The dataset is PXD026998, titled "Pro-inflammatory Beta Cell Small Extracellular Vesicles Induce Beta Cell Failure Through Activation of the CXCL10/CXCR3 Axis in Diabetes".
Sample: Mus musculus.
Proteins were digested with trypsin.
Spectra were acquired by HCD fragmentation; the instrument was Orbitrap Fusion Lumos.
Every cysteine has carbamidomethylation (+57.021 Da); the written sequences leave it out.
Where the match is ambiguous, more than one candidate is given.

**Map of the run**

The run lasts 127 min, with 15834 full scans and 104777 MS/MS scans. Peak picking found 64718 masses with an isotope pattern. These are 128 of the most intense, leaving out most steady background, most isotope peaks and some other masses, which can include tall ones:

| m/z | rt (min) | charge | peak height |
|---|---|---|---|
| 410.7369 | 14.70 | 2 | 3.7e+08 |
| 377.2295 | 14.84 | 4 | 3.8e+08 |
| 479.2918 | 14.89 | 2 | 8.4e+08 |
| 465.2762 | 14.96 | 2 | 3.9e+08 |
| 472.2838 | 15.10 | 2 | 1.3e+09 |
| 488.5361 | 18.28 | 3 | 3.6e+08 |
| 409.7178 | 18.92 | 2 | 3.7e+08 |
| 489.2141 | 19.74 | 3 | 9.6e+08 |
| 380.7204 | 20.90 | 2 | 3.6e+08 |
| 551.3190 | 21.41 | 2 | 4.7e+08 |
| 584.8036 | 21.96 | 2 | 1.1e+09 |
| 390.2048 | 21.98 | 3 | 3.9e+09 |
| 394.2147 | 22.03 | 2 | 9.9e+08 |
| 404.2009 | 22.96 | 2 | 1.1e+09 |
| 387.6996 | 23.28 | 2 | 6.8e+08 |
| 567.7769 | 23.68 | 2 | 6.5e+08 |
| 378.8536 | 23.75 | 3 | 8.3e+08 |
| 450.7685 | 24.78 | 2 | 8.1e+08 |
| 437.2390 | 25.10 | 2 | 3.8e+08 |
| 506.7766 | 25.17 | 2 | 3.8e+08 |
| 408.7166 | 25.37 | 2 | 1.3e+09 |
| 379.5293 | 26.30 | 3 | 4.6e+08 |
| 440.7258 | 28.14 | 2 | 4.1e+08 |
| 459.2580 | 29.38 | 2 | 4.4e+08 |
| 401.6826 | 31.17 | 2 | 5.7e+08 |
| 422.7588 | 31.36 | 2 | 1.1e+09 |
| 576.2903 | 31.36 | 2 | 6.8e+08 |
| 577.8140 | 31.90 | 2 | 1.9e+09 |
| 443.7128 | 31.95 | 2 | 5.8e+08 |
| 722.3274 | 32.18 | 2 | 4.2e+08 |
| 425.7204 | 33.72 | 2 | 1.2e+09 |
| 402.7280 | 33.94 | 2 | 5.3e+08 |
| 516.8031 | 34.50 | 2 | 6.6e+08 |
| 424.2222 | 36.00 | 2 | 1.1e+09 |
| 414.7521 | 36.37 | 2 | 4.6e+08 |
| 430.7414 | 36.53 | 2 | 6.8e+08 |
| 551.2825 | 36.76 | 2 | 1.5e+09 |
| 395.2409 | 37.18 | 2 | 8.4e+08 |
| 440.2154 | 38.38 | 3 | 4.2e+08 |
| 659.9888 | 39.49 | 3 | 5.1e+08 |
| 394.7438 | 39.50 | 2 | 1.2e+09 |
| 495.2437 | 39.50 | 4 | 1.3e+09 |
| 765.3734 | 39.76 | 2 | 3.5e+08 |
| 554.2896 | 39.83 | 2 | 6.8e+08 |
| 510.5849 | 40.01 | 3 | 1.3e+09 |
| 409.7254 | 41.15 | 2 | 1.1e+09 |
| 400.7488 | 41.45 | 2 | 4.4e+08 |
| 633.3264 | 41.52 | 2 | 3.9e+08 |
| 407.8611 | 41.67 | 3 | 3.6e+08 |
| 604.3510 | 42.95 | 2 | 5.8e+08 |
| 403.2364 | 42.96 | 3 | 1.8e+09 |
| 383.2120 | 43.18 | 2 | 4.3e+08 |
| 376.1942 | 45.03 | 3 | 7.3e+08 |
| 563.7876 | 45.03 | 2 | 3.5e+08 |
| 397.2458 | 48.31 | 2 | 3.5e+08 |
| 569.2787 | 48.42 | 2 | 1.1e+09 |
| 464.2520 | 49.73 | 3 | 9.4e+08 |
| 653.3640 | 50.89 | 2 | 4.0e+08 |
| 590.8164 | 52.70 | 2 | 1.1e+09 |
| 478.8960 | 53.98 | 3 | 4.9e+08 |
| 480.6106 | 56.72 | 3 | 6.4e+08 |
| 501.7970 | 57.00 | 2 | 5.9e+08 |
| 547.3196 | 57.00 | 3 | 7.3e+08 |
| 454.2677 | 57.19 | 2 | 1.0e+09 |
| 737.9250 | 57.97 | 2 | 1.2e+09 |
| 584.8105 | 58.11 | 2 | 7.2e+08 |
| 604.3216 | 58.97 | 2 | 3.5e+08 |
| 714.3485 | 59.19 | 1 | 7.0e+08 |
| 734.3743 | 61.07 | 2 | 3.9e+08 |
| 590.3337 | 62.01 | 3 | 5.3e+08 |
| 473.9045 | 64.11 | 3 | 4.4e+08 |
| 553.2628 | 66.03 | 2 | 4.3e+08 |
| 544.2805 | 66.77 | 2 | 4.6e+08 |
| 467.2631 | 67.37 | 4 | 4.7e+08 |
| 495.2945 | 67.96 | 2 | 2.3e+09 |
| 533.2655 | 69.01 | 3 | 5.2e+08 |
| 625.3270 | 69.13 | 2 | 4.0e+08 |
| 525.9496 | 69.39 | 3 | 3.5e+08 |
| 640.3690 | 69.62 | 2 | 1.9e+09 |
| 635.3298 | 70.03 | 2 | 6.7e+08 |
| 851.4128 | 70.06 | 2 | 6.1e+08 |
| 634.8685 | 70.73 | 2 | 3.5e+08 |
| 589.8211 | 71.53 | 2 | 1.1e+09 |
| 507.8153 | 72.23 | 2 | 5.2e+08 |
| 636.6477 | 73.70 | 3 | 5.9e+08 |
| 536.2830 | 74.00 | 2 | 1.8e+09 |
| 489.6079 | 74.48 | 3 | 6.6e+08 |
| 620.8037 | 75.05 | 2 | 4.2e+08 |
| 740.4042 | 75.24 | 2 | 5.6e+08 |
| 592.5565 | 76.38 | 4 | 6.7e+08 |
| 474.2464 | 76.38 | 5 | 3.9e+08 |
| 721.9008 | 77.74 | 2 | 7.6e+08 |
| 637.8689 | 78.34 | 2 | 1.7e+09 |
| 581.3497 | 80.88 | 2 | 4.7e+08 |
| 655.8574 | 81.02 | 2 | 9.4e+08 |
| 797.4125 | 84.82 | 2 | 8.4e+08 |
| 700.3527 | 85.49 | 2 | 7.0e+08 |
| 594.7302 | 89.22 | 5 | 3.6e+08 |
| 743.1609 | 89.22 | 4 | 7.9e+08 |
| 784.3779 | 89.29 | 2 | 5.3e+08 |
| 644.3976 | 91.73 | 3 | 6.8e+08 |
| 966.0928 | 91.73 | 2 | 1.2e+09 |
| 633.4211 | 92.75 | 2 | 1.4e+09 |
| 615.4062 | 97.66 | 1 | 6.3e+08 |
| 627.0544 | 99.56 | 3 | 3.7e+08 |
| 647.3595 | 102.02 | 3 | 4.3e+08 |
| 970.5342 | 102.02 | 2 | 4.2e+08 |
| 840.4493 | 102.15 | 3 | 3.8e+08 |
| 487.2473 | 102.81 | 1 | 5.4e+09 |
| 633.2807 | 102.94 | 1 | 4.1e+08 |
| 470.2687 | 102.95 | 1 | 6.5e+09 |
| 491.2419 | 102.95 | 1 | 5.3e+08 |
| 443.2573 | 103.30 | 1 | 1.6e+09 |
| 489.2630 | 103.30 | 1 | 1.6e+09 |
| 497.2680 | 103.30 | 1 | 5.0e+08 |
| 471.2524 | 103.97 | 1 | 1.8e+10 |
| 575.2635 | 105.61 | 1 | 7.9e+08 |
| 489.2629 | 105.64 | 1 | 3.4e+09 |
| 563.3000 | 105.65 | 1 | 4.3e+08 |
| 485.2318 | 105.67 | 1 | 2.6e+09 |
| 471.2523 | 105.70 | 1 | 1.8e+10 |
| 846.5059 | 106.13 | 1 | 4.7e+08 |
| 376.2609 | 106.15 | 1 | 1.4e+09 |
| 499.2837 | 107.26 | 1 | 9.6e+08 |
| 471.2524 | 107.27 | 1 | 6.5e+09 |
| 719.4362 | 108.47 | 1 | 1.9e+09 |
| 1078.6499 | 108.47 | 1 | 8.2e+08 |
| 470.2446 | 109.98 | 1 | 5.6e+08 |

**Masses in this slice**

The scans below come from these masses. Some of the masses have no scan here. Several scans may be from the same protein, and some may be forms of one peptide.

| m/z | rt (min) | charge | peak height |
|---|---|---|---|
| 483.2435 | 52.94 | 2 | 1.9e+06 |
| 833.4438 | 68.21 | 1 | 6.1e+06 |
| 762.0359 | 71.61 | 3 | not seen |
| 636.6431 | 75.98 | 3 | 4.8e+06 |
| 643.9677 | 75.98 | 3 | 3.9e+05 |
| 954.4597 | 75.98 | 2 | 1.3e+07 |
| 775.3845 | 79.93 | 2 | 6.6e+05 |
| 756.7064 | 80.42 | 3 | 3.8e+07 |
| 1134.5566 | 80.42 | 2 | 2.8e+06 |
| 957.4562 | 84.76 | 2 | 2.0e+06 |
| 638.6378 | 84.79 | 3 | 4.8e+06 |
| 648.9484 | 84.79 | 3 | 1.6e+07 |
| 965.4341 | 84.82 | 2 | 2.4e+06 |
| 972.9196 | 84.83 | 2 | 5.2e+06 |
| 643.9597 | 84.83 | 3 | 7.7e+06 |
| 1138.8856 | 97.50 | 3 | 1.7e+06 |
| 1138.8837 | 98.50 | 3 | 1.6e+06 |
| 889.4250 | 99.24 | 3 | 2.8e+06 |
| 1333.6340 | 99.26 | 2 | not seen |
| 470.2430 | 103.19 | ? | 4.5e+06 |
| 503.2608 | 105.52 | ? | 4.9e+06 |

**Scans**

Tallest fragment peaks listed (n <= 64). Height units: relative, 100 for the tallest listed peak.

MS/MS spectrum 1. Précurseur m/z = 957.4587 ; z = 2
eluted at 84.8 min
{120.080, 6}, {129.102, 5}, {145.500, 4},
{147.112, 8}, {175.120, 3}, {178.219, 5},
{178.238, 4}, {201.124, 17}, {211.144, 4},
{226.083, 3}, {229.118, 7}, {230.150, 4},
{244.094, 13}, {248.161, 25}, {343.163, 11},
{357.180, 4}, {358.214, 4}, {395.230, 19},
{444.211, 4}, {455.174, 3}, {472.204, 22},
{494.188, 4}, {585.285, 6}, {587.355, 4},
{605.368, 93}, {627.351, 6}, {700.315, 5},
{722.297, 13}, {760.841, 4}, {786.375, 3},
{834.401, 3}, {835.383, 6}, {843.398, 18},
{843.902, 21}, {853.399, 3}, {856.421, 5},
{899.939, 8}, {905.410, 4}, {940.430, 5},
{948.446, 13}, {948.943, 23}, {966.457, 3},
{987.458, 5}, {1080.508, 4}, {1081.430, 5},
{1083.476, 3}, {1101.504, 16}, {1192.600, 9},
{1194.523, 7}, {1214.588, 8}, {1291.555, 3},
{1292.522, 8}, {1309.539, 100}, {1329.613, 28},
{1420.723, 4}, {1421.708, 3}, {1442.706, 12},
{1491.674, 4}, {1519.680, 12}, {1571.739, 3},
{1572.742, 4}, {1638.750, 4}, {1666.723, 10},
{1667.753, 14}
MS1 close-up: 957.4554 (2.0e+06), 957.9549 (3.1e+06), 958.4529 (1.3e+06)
Leading candidate: DINEIDINMNDPLFTK with a sodium ion in place of a proton (+21.982 Da); the site is not settled
Estimated probability: 90%
Protein: Neuroendocrine convertase 2 (Pcsk2, P21661)
Peak identities: 1309.539 (b11), 605.368 (y5), 1329.613 (y11), 248.161 (y2), 948.943 (precursor-NH3^2), 472.204 (b4), 843.902 (y14^2+i), 395.230 (y3), 843.398 (y14^2), 201.124 (a2), 1101.504 (y9), 1667.753 (y14-H2O), 948.446 (precursor-H2O^2), 244.094 (internal NE), 1519.680 (b13), 1442.706 (y12), 343.163 (b3), 1666.723 (b14), 1214.588 (y10), 1292.522 (b11-NH3), 899.939 (y15^2), 147.112 (y1), 229.118 (b2), 585.285 (b5), 120.080 (imm F), 987.458 (y8), 129.102 (y1-H2O), 700.315 (b6), 856.421 (y7), 357.180 (internal INE), 587.355 (y5-H2O), 1572.742 (y13+i), 1491.674 (a13), 211.144 (internal PL), 230.150 (y2-H2O), 358.214 (internal PLF), 444.211 (a4), 1638.750 (a14), 455.174 (b4-NH3), 834.401 (y14-H2O^2), 1571.739 (y13), 226.083 (internal NE-H2O), 786.375 (y13^2)

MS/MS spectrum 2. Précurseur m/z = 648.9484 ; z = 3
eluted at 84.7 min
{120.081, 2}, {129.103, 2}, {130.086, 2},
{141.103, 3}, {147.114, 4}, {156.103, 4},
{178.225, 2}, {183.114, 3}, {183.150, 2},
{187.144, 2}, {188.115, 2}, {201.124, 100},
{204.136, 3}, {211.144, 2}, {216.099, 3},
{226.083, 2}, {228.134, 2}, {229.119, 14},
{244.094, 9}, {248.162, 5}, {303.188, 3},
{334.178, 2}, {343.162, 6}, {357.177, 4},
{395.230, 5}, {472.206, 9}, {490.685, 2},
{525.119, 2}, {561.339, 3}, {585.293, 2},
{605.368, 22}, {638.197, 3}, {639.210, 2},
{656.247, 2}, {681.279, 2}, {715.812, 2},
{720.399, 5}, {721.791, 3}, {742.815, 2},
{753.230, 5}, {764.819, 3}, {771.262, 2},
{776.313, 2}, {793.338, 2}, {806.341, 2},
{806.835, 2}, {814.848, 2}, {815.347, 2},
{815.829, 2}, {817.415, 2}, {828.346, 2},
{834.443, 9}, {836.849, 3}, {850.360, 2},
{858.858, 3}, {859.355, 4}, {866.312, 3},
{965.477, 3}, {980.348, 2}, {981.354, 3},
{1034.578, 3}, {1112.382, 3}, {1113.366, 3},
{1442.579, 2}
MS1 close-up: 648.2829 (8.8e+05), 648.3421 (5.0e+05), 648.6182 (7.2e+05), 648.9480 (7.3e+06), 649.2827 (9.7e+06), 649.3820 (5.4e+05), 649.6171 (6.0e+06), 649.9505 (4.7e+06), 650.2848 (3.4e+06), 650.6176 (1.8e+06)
Compared with scan 1, the neutral mass is about 30.92 Da heavier. The peaks in common include that scan's b2, b3, b4, b5, y1, y2, y3 and y5. Shifted by that mass, divided by the ion's charge: that scan's y14^2 to 858.858.
Leading candidate: DINEIDINMNDPLFTK with an iron(III) ion in place of three protons (+52.911 Da); the site is not settled
Estimated probability: 90%
Protein: Neuroendocrine convertase 2 (Pcsk2, P21661)
Peak identities: 201.124 (a2), 605.368 (y5), 229.119 (b2), 472.206 (b4), 244.094 (internal NE), 834.443 (y7), 343.162 (b3), 720.399 (y6), 395.230 (y3), 248.162 (y2), 753.230 (b6), 357.177 (internal INE), 147.114 (y1), 859.355 (y14^2+i), 965.477 (y8), 866.312 (b7), 858.858 (y14^2), 216.099 (internal NE-CO), 303.188 (y5^2), 585.293 (b5), 120.081 (imm F), 129.103 (y1-H2O), 793.338 (y13-NH3^2), 980.348 (b8), 850.360 (y14-NH3^2), 226.083 (internal NE-H2O), 211.144 (internal PL), 228.134 (internal IN), 525.119 (internal NEID(fe)), 817.415 (y7-NH3), 130.086 (y1-NH3), 183.150 (internal PL-CO)

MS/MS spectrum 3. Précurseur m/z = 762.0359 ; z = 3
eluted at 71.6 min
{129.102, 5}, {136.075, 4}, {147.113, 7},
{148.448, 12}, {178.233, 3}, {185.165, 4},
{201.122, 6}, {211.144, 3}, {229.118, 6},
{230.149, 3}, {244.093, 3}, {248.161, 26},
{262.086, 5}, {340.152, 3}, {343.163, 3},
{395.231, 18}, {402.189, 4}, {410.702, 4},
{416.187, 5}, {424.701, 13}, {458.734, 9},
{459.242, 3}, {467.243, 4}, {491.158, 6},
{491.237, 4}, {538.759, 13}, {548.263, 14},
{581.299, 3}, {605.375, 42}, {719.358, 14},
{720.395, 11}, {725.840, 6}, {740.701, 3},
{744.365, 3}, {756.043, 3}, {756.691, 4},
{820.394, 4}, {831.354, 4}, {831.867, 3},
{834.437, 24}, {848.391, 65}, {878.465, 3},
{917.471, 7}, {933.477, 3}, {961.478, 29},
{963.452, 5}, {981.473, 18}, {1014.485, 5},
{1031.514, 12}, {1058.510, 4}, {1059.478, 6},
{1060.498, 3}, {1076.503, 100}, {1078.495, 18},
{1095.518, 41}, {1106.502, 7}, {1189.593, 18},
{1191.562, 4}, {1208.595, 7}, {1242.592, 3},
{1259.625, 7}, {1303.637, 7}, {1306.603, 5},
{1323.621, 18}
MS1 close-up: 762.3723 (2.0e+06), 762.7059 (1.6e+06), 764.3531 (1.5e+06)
Compared with scan 2, the neutral mass is about 339.26 Da heavier. Shared peaks include scan 2's y1, y2, y3, y5, y6 and y7.
Leading candidate: GYRDINEIDINM(ox)NDPLFTK
Estimated probability: 99%
Protein: Neuroendocrine convertase 2 (Pcsk2, P21661)
Peak identities: 1076.503 (b9), 848.391 (b7), 605.375 (y5), 1095.518 (y9), 961.478 (b8), 248.161 (y2), 834.437 (y7), 1078.495 (y9-NH3), 1189.593 (b10), 981.473 (y8), 1323.621 (y11), 395.231 (y3), 719.358 (b6), 548.263 (y9^2), 538.759 (b9^2), 424.701 (b7^2), 1031.514 (y9-CH4SO), 720.395 (y6), 147.113 (y1), 917.471 (y8-CH4SO), 1259.625 (y11-CH4SO), 1208.595 (y10), 1303.637 (b11), 725.840 (b12^2), 201.122 (internal DI-CO), 229.118 (internal DI), 491.158 (internal NM(ox)ND), 1059.478 (b9-NH3), 1306.603 (y11-NH3), 416.187 (b7-NH3^2), 129.102 (y1-H2O), 262.086 (internal NM(ox)), 963.452 (y8-H2O), 136.075 (imm Y), 820.394 (a7), 831.354 (b7-NH3), 1191.562 (y10-NH3), 491.237 (y8^2), 831.867 (b14-NH3^2), 244.093 (internal NE), 230.149 (y2-H2O), 933.477 (a8), 740.701 (precursor-CH4SO^3), 756.043 (precursor-H2O^3), 211.144 (internal PL), 343.163 (internal DIN), 1060.498 (b18-H2O^2), 459.242 (y8-CH4SO^2)

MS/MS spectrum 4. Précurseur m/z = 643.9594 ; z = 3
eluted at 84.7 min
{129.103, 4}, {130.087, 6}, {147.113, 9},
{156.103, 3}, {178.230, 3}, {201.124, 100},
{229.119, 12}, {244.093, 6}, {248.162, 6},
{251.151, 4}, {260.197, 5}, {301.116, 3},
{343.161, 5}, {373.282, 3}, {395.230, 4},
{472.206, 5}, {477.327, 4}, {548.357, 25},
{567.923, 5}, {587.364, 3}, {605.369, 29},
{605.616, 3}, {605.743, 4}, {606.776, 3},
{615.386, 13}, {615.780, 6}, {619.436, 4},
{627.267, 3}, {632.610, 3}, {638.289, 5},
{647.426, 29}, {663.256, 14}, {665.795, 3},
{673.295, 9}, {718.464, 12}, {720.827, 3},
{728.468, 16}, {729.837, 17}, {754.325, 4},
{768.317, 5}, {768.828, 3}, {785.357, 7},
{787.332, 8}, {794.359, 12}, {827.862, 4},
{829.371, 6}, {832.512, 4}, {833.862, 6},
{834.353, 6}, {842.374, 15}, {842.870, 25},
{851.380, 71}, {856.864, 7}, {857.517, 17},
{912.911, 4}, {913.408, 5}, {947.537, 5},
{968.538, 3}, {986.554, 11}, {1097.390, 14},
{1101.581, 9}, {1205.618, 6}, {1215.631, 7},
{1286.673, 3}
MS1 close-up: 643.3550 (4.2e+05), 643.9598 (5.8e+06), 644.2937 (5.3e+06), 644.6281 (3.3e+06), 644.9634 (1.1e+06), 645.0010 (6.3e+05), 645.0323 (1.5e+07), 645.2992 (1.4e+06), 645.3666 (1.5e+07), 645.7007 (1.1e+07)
Compared with scan 2, the neutral mass is about 14.97 Da lighter. Recurring here: that scan's b2, b3, b4, y1, y2, y3 and y5. Shifted by that mass, divided by the ion's charge: scan 2's y14^2 to 851.380.
Leading candidate: DINEIDINMNDPLFTK with a calcium ion in place of two protons (+37.947 Da); the site is not settled
Estimated probability: 90%
Protein: Neuroendocrine convertase 2 (Pcsk2, P21661)
Peak identities: 201.124 (a2), 851.380 (y14^2), 605.369 (y5), 842.870 (y14-NH3^2), 729.837 (y12^2), 842.374 (y14-H2O^2), 229.119 (b2), 794.359 (y13^2), 147.113 (y1), 673.295 (y11^2), 785.357 (y13-H2O^2), 244.093 (internal NE), 248.162 (y2), 130.087 (y1-NH3), 567.923 (y14^3), 638.289 (precursor-NH3^3), 472.206 (b4), 343.161 (b3), 129.103 (y1-H2O), 395.230 (y3), 587.364 (y5-H2O), 720.827 (y12-H2O^2), 605.616 (y15^3)

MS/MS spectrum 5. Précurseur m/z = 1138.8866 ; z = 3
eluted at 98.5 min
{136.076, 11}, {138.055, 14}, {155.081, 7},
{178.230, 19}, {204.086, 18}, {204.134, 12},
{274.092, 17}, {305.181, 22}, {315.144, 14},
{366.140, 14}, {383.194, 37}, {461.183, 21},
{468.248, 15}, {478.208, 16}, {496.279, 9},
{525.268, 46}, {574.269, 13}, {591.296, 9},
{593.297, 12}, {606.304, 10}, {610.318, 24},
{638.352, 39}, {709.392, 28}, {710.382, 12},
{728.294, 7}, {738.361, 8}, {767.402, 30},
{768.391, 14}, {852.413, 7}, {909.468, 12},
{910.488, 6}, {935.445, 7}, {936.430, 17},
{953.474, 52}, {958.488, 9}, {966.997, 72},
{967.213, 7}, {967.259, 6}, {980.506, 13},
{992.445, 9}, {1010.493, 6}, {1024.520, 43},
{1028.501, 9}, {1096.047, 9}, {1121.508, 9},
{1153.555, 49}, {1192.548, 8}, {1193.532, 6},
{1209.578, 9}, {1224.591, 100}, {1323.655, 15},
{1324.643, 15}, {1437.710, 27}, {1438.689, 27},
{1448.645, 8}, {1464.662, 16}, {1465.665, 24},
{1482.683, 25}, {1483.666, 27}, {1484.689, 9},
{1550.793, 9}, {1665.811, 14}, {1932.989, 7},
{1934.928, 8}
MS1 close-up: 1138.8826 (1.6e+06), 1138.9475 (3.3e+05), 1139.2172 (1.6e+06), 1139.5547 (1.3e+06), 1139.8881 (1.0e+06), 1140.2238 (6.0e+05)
Leading candidate: QWYLFNTGQADGTPGLDLNVAEAWELGYTGK
Estimated probability: 99%
Protein: Neuroendocrine convertase 2 (Pcsk2, P21661)
Peak identities: 1224.591 (y11), 966.997 (y18^2), 953.474 (y8), 1153.555 (y10), 525.268 (y5), 1024.520 (y9), 638.352 (y6), 383.194 (internal PGLD), 767.402 (y7), 1437.710 (y13), 1482.683 (b13), 610.318 (internal PGLDLN), 1465.665 (b13-NH3), 305.181 (y3), 461.183 (b3-NH3), 936.430 (b7-NH3), 478.208 (b3), 1464.662 (b13-H2O), 468.248 (y4), 1323.655 (y12), 315.144 (b2), 1665.811 (y15), 574.269 (b4-NH3), 204.134 (y2), 909.468 (y17-H2O^2), 136.076 (imm Y), 591.296 (b4), 496.279 (internal PGLDL), 1550.793 (y14), 1121.508 (b9-NH3), 958.488 (y18-NH3^2), 1209.578 (b10), 992.445 (b8-H2O), 738.361 (b5), 1192.548 (b10-NH3), 852.413 (b6), 1932.989 (y18), 935.445 (b7-H2O), 155.081 (internal PG), 1010.493 (b8)

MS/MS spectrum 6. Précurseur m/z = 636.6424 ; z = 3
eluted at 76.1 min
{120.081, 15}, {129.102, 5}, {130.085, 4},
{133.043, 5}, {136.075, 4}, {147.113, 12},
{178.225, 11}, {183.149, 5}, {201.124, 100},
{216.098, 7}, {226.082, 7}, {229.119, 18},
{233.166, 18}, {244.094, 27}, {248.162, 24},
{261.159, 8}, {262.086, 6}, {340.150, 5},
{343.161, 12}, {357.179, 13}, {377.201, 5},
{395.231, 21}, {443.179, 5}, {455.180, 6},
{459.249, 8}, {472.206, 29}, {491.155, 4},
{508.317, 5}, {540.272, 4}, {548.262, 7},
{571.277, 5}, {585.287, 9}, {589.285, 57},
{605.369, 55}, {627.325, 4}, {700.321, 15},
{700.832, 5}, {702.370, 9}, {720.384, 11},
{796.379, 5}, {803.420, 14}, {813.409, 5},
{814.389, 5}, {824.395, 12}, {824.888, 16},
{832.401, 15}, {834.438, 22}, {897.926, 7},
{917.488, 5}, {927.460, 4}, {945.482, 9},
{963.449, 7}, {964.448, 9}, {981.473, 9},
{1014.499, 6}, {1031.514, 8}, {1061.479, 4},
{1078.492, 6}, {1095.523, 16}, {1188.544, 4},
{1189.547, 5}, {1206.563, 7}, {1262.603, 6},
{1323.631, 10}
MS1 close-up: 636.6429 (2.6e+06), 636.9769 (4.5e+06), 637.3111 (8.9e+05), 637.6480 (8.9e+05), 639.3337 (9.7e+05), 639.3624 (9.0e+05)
Compared with scan 3, the neutral mass is about 376.18 Da lighter. Recurring here: that scan's y3, y5, y6, y7, y8, y9, y9^2 and y11. Moved by the same mass: that scan's b7 to 472.206 (b4 here), b8 to 585.287 (b5 here), b9 to 700.321 (b6 here), b10 to 813.409 (b7 here), b11 to 927.460 (b8 here).
Leading candidate: DINEIDINM(ox)NDPLFTK
Estimated probability: 99%
Protein: Neuroendocrine convertase 2 (Pcsk2, P21661)
Peak identities: 201.124 (a2), 605.369 (y5), 472.206 (b4), 244.094 (internal NE), 248.162 (y2), 834.438 (y7), 395.231 (y3), 233.166 (internal LF-CO), 229.119 (b2), 1095.523 (y9), 700.321 (b6), 120.081 (imm F), 357.179 (internal INE), 147.113 (y1), 343.161 (b3), 720.384 (y6), 1323.631 (y11), 981.473 (y8), 585.287 (b5), 964.448 (y8-NH3), 261.159 (internal LF), 1031.514 (y9-CH4SO), 216.098 (internal NE-CO), 963.449 (y8-H2O), 548.262 (y9^2), 226.082 (internal NE-H2O), 262.086 (internal NM(ox)), 455.180 (b4-NH3), 1078.492 (y9-NH3), 129.102 (y1-H2O), 508.317 (y4), 813.409 (b7), 796.379 (b7-NH3), 130.085 (y1-NH3), 927.460 (b8), 491.155 (internal NM(ox)ND)

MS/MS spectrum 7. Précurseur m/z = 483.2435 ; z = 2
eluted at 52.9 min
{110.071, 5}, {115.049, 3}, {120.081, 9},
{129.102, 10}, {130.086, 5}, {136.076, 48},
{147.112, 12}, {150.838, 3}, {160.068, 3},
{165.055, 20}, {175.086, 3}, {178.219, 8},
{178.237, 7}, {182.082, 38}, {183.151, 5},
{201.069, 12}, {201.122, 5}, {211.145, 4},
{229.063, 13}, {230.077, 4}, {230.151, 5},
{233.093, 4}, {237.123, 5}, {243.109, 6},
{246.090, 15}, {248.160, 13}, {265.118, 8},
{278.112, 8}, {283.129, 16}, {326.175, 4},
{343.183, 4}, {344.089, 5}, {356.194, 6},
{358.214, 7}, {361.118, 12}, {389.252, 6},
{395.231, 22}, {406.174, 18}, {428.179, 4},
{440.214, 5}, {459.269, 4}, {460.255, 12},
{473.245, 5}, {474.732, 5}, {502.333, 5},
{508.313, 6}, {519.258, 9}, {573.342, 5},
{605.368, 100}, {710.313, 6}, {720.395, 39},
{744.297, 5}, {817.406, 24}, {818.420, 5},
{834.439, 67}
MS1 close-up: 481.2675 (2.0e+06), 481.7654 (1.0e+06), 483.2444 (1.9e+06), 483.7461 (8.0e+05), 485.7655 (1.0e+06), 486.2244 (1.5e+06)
Against scan 6, this peptide measures about 942.43 Da lighter. The peaks in common include that scan's y1, y2, y3, y4, y5, y6 and y7.
Leading candidate: MNDPLFTK
Estimated probability: 99%
Protein: Neuroendocrine convertase 2 (Pcsk2, P21661)
Peak identities: 605.368 (y5), 834.439 (y7), 720.395 (y6), 817.406 (y7-NH3), 395.231 (y3), 246.090 (b2), 229.063 (b2-NH3), 248.160 (y2), 361.118 (b3), 147.112 (y1), 129.102 (y1-H2O), 120.081 (imm F), 358.214 (internal PLF), 508.313 (y4), 130.086 (y1-NH3), 440.214 (internal NDPL), 183.151 (internal PL-CO), 474.732 (precursor-NH3^2), 344.089 (b3-NH3), 230.151 (y2-H2O), 230.077 (internal ND), 211.145 (internal PL)

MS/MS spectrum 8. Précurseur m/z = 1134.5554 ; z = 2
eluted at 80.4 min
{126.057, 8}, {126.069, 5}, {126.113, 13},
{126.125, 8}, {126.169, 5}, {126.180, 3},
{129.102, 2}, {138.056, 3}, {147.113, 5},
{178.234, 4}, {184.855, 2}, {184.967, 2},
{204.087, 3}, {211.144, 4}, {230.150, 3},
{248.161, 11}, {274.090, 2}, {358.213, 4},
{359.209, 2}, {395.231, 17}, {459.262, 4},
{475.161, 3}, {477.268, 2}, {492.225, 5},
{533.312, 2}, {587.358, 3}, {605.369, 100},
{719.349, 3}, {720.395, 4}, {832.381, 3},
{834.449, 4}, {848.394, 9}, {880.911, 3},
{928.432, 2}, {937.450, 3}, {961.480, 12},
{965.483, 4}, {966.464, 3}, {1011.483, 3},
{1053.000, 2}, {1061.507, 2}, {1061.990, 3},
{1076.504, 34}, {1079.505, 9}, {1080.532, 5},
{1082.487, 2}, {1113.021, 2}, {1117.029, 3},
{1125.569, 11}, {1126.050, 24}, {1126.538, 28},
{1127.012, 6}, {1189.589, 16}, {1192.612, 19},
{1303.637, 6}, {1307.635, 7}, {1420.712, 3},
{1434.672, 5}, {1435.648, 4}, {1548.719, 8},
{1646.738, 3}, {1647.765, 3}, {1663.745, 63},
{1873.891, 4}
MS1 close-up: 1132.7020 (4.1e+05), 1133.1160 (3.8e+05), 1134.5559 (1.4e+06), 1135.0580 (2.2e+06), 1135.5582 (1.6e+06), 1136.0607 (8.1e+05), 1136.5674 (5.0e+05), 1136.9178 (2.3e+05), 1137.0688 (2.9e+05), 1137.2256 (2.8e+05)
Relative to scan 3, the neutral mass is about 15.99 Da lighter. The peaks in common include that scan's b10, b11, y1, y2, y3, y5, y6 and y7. Moved by the same mass: that scan's y8 to 965.483, y10 to 1192.612, y11 to 1307.635.
Leading candidate: GYRDINEIDINMNDPLFTK
Estimated probability: 99%
Protein: Neuroendocrine convertase 2 (Pcsk2, P21661)
Peak identities: 605.369 (y5), 1663.745 (b14), 1076.504 (b9), 1126.050 (precursor-NH3^2), 1192.612 (y10), 395.231 (y3), 1189.589 (b10), 961.480 (b8), 1125.569 (precursor-H2O^2), 248.161 (y2), 848.394 (b7), 1548.719 (b13), 1307.635 (y11), 1303.637 (b11), 1434.672 (b12), 147.113 (y1), 492.225 (b4), 459.262 (internal PLFT), 1873.891 (b16), 720.395 (y6), 834.449 (y7), 965.483 (y8), 358.213 (internal PLF), 211.144 (internal PL), 1646.738 (b14-NH3), 1420.712 (y12), 587.358 (y5-H2O), 719.349 (b6), 937.450 (b16^2), 832.381 (b14^2), 880.911 (b15^2), 475.161 (internal NMND), 230.150 (y2-H2O), 1053.000 (b18-NH3^2), 129.102 (y1-H2O), 1061.507 (b18^2), 928.432 (b16-H2O^2)

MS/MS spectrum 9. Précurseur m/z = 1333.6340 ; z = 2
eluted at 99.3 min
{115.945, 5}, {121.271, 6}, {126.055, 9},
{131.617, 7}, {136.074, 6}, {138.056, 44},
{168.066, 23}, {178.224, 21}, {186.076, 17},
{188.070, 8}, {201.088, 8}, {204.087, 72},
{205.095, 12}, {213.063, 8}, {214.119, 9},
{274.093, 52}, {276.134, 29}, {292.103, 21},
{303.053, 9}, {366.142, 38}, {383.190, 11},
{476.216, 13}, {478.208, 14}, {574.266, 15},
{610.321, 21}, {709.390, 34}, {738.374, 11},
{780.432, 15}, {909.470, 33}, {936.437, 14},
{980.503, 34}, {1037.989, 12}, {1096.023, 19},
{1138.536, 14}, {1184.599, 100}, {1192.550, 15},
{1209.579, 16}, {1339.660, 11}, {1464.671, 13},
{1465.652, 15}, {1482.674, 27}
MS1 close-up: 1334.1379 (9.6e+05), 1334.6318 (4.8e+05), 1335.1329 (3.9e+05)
Against scan 5, this peptide measures about 748.38 Da lighter. Recurring here: scan 5's b3, b5, b10 and b13. Shifted by that mass: that scan's y8 to 205.095 (y1 here), y9 to 276.134 (y2 here), y11 to 476.216 (y4 here), y18 to 1184.599 (y11 here).
Leading candidate: QWYLFNTGQADGTPGLDLNVAEAW
Estimated probability: 90%
Protein: Neuroendocrine convertase 2 (Pcsk2, P21661)
Peak identities: 1184.599 (y11), 276.134 (y2), 1482.674 (b13), 610.321 (internal PGLDLN), 1209.579 (b10), 1465.652 (b13-NH3), 574.266 (b4-NH3), 1192.550 (b10-NH3), 1138.536 (b9), 936.437 (b7-NH3), 478.208 (b3), 1464.671 (b13-H2O), 476.216 (y4), 205.095 (y1), 738.374 (b5), 136.074 (imm Y)

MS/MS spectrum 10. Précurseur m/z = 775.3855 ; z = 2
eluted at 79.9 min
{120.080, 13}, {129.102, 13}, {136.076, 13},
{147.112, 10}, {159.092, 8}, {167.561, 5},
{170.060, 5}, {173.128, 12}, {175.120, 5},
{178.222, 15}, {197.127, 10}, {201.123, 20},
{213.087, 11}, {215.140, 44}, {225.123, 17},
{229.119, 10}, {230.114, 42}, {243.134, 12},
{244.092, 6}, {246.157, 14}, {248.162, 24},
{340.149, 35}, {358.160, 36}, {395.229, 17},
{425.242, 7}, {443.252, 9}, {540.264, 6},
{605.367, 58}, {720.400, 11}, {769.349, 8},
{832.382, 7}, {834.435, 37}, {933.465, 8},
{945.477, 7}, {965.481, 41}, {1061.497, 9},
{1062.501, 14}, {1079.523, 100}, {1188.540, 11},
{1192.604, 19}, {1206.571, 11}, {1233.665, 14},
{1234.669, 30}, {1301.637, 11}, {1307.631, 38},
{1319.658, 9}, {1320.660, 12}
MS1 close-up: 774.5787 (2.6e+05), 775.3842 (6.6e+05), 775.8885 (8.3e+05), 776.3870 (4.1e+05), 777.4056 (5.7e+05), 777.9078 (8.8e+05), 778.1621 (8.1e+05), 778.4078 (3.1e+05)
Against scan 7, the neutral mass is about 584.28 Da heavier. Recurring here: scan 7's y1, y2, y3, y5, y6 and y7.
Leading candidate: EIDINMNDPLFTK
Estimated probability: 99%
Protein: Neuroendocrine convertase 2 (Pcsk2, P21661)
Peak identities: 1079.523 (y9), 605.367 (y5), 215.140 (a2), 965.481 (y8), 1307.631 (y11), 834.435 (y7), 358.160 (b3), 340.149 (b3-H2O), 248.162 (y2), 201.123 (internal ID-CO), 1192.604 (y10), 395.229 (y3), 225.123 (b2-H2O), 1062.501 (y9-NH3), 120.080 (imm F), 129.102 (y1-H2O), 243.134 (b2), 213.087 (internal DP), 720.400 (y6), 229.119 (internal ID), 147.112 (y1), 540.264 (y9^2)

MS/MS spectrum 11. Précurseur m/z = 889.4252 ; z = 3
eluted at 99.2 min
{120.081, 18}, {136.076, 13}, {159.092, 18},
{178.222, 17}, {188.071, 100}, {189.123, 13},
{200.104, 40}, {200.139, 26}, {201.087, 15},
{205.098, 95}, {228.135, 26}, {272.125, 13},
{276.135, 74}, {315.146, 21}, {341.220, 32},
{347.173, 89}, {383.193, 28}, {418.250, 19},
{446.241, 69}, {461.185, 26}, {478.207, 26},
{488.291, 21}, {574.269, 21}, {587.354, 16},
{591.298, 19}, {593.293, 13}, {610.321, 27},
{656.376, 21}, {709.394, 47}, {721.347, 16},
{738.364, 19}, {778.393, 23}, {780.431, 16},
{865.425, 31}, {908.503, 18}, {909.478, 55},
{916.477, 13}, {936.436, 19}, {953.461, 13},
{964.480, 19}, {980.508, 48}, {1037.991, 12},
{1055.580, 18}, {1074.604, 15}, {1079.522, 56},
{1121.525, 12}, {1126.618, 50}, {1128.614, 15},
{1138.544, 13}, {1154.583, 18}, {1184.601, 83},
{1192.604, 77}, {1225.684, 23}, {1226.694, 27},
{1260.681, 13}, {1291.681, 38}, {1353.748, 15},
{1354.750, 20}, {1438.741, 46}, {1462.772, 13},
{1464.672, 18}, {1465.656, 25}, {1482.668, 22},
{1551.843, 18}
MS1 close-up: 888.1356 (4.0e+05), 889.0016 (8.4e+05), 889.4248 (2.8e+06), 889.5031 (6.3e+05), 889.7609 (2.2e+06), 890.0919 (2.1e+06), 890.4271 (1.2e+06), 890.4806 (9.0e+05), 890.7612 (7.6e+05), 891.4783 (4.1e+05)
Same neutral mass as scan 9, at another charge and at about the same time. The peaks in common include that scan's b3, b5, b9, b13, y1, y2 and y11.
Leading candidate: QWYLFNTGQADGTPGLDLNVAEAW
Estimated probability: 90%
Protein: Neuroendocrine convertase 2 (Pcsk2, P21661)
Peak identities: 205.098 (y1), 1184.601 (y11), 276.135 (y2), 383.193 (internal PGLD), 610.321 (internal PGLDLN), 478.207 (b3), 461.185 (b3-NH3), 1465.656 (b13-NH3), 1482.668 (b13), 574.269 (b4-NH3), 315.146 (b2), 936.436 (b7-NH3), 591.298 (b4), 738.364 (b5), 159.092 (imm W), 120.081 (imm F), 1464.672 (b13-H2O), 272.125 (internal AEA), 1138.544 (b9), 136.076 (imm Y), 953.461 (b7)

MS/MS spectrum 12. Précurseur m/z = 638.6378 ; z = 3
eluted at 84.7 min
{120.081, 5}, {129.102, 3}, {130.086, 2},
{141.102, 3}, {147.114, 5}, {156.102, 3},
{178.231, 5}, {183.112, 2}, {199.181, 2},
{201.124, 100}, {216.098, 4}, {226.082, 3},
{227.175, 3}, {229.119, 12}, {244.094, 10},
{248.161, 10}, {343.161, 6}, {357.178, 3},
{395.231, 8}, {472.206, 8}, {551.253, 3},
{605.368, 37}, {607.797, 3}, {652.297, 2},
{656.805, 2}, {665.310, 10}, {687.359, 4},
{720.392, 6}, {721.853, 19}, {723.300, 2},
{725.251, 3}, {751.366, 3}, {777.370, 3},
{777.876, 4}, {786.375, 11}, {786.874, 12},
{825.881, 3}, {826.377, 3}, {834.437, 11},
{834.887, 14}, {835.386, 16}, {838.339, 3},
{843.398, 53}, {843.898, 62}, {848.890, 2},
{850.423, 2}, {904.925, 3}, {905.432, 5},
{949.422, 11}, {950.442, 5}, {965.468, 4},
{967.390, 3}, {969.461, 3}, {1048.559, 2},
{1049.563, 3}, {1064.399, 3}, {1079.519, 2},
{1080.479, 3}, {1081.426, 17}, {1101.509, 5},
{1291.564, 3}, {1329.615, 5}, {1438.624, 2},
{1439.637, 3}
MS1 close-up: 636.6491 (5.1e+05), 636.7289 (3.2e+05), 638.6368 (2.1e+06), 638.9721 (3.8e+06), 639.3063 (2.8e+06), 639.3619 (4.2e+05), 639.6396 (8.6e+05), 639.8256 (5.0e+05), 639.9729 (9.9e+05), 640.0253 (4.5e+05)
The same neutral mass and time as scan 1, whose b4, y2, y3, y5, y9, y11, y13^2 and y14^2 recur. So this is probably the same peptide, although on its own this scan gives no match.
Leading candidate: unidentified

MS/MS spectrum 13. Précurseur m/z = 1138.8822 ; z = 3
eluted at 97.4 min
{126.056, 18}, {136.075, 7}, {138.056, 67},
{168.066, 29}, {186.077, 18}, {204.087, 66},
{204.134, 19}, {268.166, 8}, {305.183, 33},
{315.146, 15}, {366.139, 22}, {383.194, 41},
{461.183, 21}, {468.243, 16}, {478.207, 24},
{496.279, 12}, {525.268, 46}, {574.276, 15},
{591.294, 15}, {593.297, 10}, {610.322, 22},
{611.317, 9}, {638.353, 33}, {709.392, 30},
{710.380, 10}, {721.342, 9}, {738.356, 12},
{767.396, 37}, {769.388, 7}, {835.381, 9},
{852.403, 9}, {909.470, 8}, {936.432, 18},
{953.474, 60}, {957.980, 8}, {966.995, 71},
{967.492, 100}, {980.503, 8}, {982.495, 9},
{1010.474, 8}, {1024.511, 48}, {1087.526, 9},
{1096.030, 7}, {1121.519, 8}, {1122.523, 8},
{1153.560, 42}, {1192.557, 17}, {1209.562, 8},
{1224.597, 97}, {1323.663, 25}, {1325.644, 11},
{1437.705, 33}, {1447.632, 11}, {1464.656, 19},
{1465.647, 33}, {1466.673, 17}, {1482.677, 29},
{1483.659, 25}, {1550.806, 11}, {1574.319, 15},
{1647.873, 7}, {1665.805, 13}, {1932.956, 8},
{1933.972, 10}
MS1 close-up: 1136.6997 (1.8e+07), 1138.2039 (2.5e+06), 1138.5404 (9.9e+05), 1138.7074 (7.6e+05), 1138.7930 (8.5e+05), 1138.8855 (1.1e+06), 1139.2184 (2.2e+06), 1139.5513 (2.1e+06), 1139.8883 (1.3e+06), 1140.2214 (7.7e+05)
The same precursor as scan 5. The peaks in common include scan 5's y10, y11, y12, y13, y14, y15, y18 and y18^2.
Leading candidate: QWYLFNTGQADGTPGLDLNVAEAWELGYTGK
Estimated probability: 99%
Protein: Neuroendocrine convertase 2 (Pcsk2, P21661)
Peak identities: 967.492 (y18^2+i), 1224.597 (y11), 966.995 (y18^2), 953.474 (y8), 1024.511 (y9), 525.268 (y5), 1153.560 (y10), 383.194 (internal PGLD), 767.396 (y7), 1465.647 (b13-NH3), 1437.705 (y13), 638.353 (y6), 305.183 (y3), 1482.677 (b13), 1323.663 (y12), 478.207 (b3), 610.322 (internal PGLDLN), 461.183 (b3-NH3), 1464.656 (b13-H2O), 204.134 (y2), 936.432 (b7-NH3), 1192.557 (b10-NH3), 468.243 (y4), 574.276 (b4-NH3), 591.294 (b4), 315.146 (b2), 1665.805 (y15), 496.279 (internal PGLDL), 738.356 (b5), 1550.806 (y14), 1933.972 (y18+i), 835.381 (b6-NH3), 721.342 (b5-NH3), 852.403 (b6), 957.980 (y18-H2O^2), 1122.523 (b9-NH3+i), 1209.562 (b10), 268.166 (internal PGL), 1010.474 (b8), 909.470 (y17-H2O^2), 1932.956 (y18), 1121.519 (b9-NH3), 136.075 (imm Y)

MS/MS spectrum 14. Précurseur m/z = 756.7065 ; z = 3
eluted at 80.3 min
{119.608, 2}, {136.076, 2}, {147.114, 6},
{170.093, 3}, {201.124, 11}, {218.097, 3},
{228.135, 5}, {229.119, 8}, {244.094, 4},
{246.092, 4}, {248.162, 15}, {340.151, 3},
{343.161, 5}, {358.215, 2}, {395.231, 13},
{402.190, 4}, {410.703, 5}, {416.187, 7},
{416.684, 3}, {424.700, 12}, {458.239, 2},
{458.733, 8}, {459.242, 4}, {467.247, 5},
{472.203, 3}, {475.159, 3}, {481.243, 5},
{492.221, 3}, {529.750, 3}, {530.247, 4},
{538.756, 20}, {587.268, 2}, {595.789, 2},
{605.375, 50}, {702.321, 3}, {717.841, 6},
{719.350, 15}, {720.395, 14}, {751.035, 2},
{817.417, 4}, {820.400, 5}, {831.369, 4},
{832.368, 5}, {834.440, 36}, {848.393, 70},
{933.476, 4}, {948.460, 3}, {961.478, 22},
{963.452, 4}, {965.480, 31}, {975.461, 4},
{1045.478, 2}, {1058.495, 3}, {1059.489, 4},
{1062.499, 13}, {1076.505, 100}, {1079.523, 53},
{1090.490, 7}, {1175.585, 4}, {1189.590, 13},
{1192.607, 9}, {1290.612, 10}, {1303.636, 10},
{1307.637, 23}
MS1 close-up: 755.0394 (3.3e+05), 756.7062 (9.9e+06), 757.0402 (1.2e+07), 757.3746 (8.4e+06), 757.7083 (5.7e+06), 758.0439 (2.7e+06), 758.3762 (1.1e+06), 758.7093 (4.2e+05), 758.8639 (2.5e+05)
The same neutral mass as scan 8, in a different charge state and at about the same time. The peaks in common include scan 8's y2, y3, y5, y6, y7, y8, y10 and y11.
Leading candidate: GYRDINEIDINMNDPLFTK
Estimated probability: 99%
Protein: Neuroendocrine convertase 2 (Pcsk2, P21661)
Peak identities: 1076.505 (b9), 848.393 (b7), 1079.523 (y9), 605.375 (y5), 834.440 (y7), 965.480 (y8), 1307.637 (y11), 961.478 (b8), 538.756 (b9^2), 248.162 (y2), 719.350 (b6), 720.395 (y6), 395.231 (y3), 1062.499 (y9-NH3), 1189.590 (b10), 424.700 (b7^2), 201.124 (internal DI-CO), 1290.612 (y11-NH3), 1303.636 (b11), 1192.607 (y10), 229.119 (internal DI), 416.187 (b7-NH3^2), 717.841 (b12^2), 147.114 (y1), 820.400 (a7), 343.161 (internal DIN), 481.243 (b8^2), 228.135 (internal IN), 1175.585 (y10-NH3), 1059.489 (b9-NH3), 831.369 (b7-NH3), 246.092 (internal NM), 530.247 (b9-NH3^2), 244.094 (internal NE), 817.417 (y7-NH3), 492.221 (b4), 218.097 (internal NM-CO), 702.321 (b6-NH3), 475.159 (internal NMND), 948.460 (y8-NH3), 529.750 (b9-H2O^2), 1058.495 (b9-H2O), 472.203 (internal DINE), 136.076 (imm Y), 751.035 (precursor-NH3^3), 358.215 (internal PLF)

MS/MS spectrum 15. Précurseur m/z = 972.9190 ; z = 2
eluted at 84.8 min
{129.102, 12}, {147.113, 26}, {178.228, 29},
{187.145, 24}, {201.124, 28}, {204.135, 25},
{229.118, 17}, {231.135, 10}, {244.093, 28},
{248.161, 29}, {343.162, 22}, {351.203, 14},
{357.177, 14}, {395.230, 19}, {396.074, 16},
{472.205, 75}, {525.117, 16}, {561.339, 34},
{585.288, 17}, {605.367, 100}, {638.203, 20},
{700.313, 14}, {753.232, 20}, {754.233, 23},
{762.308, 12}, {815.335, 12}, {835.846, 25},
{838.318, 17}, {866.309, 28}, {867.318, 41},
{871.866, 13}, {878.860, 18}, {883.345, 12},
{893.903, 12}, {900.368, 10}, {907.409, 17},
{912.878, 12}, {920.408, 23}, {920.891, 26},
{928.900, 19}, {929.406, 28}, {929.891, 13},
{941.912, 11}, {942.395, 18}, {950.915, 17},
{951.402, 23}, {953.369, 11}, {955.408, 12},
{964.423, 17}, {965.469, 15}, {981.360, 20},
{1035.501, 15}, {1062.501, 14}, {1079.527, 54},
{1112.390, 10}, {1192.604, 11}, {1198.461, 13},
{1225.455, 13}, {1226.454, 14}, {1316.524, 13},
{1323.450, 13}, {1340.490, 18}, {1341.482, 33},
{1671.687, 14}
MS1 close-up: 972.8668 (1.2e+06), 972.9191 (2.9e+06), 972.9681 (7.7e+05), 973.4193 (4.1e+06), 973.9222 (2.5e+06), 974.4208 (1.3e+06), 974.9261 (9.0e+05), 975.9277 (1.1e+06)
The same neutral mass as scan 2, at another charge and at about the same time. The peaks in common include scan 2's b5, b6, b7, y1, y2, y3, y5 and y8.
Leading candidate: DINEIDINMNDPLFTK + an iron(III) ion in place of three protons (+52.911 Da) (site open)
Estimated probability: 90%
Protein: Neuroendocrine convertase 2 (Pcsk2, P21661)
Peak identities: 605.367 (y5), 472.205 (b4), 1079.527 (y9), 248.161 (y2), 201.124 (a2), 866.309 (b7), 147.113 (y1), 343.162 (b3), 753.232 (b6), 395.230 (y3), 585.288 (b5), 838.318 (a7), 229.118 (b2), 525.117 (internal NEID(fe)), 396.074 (internal D(fe)IN), 965.469 (y8), 357.177 (internal INE), 1226.454 (b10+i), 1062.501 (y9-NH3), 1323.450 (b11-NH3), 1225.455 (b10), 129.102 (y1-H2O), 1192.604 (y10), 231.135 (y2-NH3)

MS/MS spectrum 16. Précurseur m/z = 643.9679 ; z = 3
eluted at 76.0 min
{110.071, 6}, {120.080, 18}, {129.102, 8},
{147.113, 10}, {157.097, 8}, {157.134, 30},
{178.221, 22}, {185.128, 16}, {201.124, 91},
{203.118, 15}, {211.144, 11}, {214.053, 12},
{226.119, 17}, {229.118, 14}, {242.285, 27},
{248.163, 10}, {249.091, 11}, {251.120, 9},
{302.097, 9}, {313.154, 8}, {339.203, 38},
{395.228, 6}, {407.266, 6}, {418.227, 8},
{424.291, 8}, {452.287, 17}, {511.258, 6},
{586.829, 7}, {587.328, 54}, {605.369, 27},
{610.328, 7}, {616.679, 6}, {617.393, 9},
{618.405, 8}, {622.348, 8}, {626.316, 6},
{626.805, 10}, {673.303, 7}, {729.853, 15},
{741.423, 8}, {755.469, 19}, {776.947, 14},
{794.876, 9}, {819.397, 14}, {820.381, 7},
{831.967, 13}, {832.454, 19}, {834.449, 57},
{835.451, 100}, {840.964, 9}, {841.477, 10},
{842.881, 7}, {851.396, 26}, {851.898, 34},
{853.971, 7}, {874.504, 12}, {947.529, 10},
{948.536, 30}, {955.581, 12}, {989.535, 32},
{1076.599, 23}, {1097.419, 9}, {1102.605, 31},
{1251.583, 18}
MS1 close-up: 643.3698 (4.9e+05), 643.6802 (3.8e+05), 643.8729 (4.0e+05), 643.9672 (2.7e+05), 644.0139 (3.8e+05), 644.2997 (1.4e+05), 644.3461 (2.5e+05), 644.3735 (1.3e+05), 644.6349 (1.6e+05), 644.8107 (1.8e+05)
Against scan 1, this peptide measures about 15.98 Da heavier. Shared peaks include scan 1's b2, y1, y2, y3 and y5. Shifted by that mass, divided by the ion's charge: that scan's y14^2 to 851.396.
Leading candidate: DINEIDINM(ox)NDPLFTK, carrying a sodium ion in place of a proton (+21.982 Da) at an undetermined site
Estimated probability: 90%
Protein: Neuroendocrine convertase 2 (Pcsk2, P21661)
Peak identities: 201.124 (a2), 834.449 (y7), 851.898 (y14^2+i), 605.369 (y5), 851.396 (y14^2), 120.080 (imm F), 729.853 (y12^2), 229.118 (b2), 819.397 (y14-CH4SO^2), 248.163 (y2), 147.113 (y1), 129.102 (y1-H2O), 673.303 (y11^2), 842.881 (y14-NH3^2), 395.228 (y3)

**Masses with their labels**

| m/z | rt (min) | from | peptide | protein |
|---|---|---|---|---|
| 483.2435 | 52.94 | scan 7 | MNDPLFTK | Pcsk2 |
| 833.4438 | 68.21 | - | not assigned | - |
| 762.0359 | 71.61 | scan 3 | GYRDINEIDINM(ox)NDPLFTK | Pcsk2 |
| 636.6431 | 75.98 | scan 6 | DINEIDINM(ox)NDPLFTK | Pcsk2 |
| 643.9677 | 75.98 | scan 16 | DINEIDINM(ox)NDPLFTK with a sodium ion in place of a proton (+21.982 Da) (unlocalised) | Pcsk2 |
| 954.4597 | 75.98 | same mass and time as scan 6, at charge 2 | DINEIDINM(ox)NDPLFTK | Pcsk2 |
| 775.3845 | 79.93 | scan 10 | EIDINMNDPLFTK | Pcsk2 |
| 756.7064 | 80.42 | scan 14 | GYRDINEIDINMNDPLFTK | Pcsk2 |
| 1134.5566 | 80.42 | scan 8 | GYRDINEIDINMNDPLFTK | Pcsk2 |
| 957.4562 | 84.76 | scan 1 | DINEIDINMNDPLFTK plus a sodium ion in place of a proton (+21.982 Da), site not determined | Pcsk2 |
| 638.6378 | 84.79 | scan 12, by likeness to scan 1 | DINEIDINMNDPLFTK with a sodium ion in place of a proton (+21.982 Da) (unlocalised) | Pcsk2 |
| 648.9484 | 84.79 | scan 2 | DINEIDINMNDPLFTK and an iron(III) ion in place of three protons (+52.911 Da), position not fixed by the fragments | Pcsk2 |
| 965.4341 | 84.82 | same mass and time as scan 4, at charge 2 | DINEIDINMNDPLFTK with a calcium ion in place of two protons (+37.947 Da) (unlocalised) | Pcsk2 |
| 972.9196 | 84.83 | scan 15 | DINEIDINMNDPLFTK with an iron(III) ion in place of three protons (+52.911 Da); the site is not settled | Pcsk2 |
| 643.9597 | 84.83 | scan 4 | DINEIDINMNDPLFTK with a calcium ion in place of two protons (+37.947 Da); the site is not settled | Pcsk2 |
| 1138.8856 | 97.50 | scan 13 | QWYLFNTGQADGTPGLDLNVAEAWELGYTGK | Pcsk2 |
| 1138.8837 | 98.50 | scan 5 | QWYLFNTGQADGTPGLDLNVAEAWELGYTGK | Pcsk2 |
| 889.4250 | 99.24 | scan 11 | QWYLFNTGQADGTPGLDLNVAEAW | Pcsk2 |
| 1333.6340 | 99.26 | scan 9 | QWYLFNTGQADGTPGLDLNVAEAW | Pcsk2 |
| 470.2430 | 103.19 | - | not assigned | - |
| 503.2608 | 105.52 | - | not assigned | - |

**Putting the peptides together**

- Scans 1, 2, 3, 4, 5, 6, 7, 8, 9, 10, 11, 13, 14, 15 and 16: 6 peptides of Neuroendocrine convertase 2 (Pcsk2, P21661). These scans cover residues 109-158 of its 637 residues.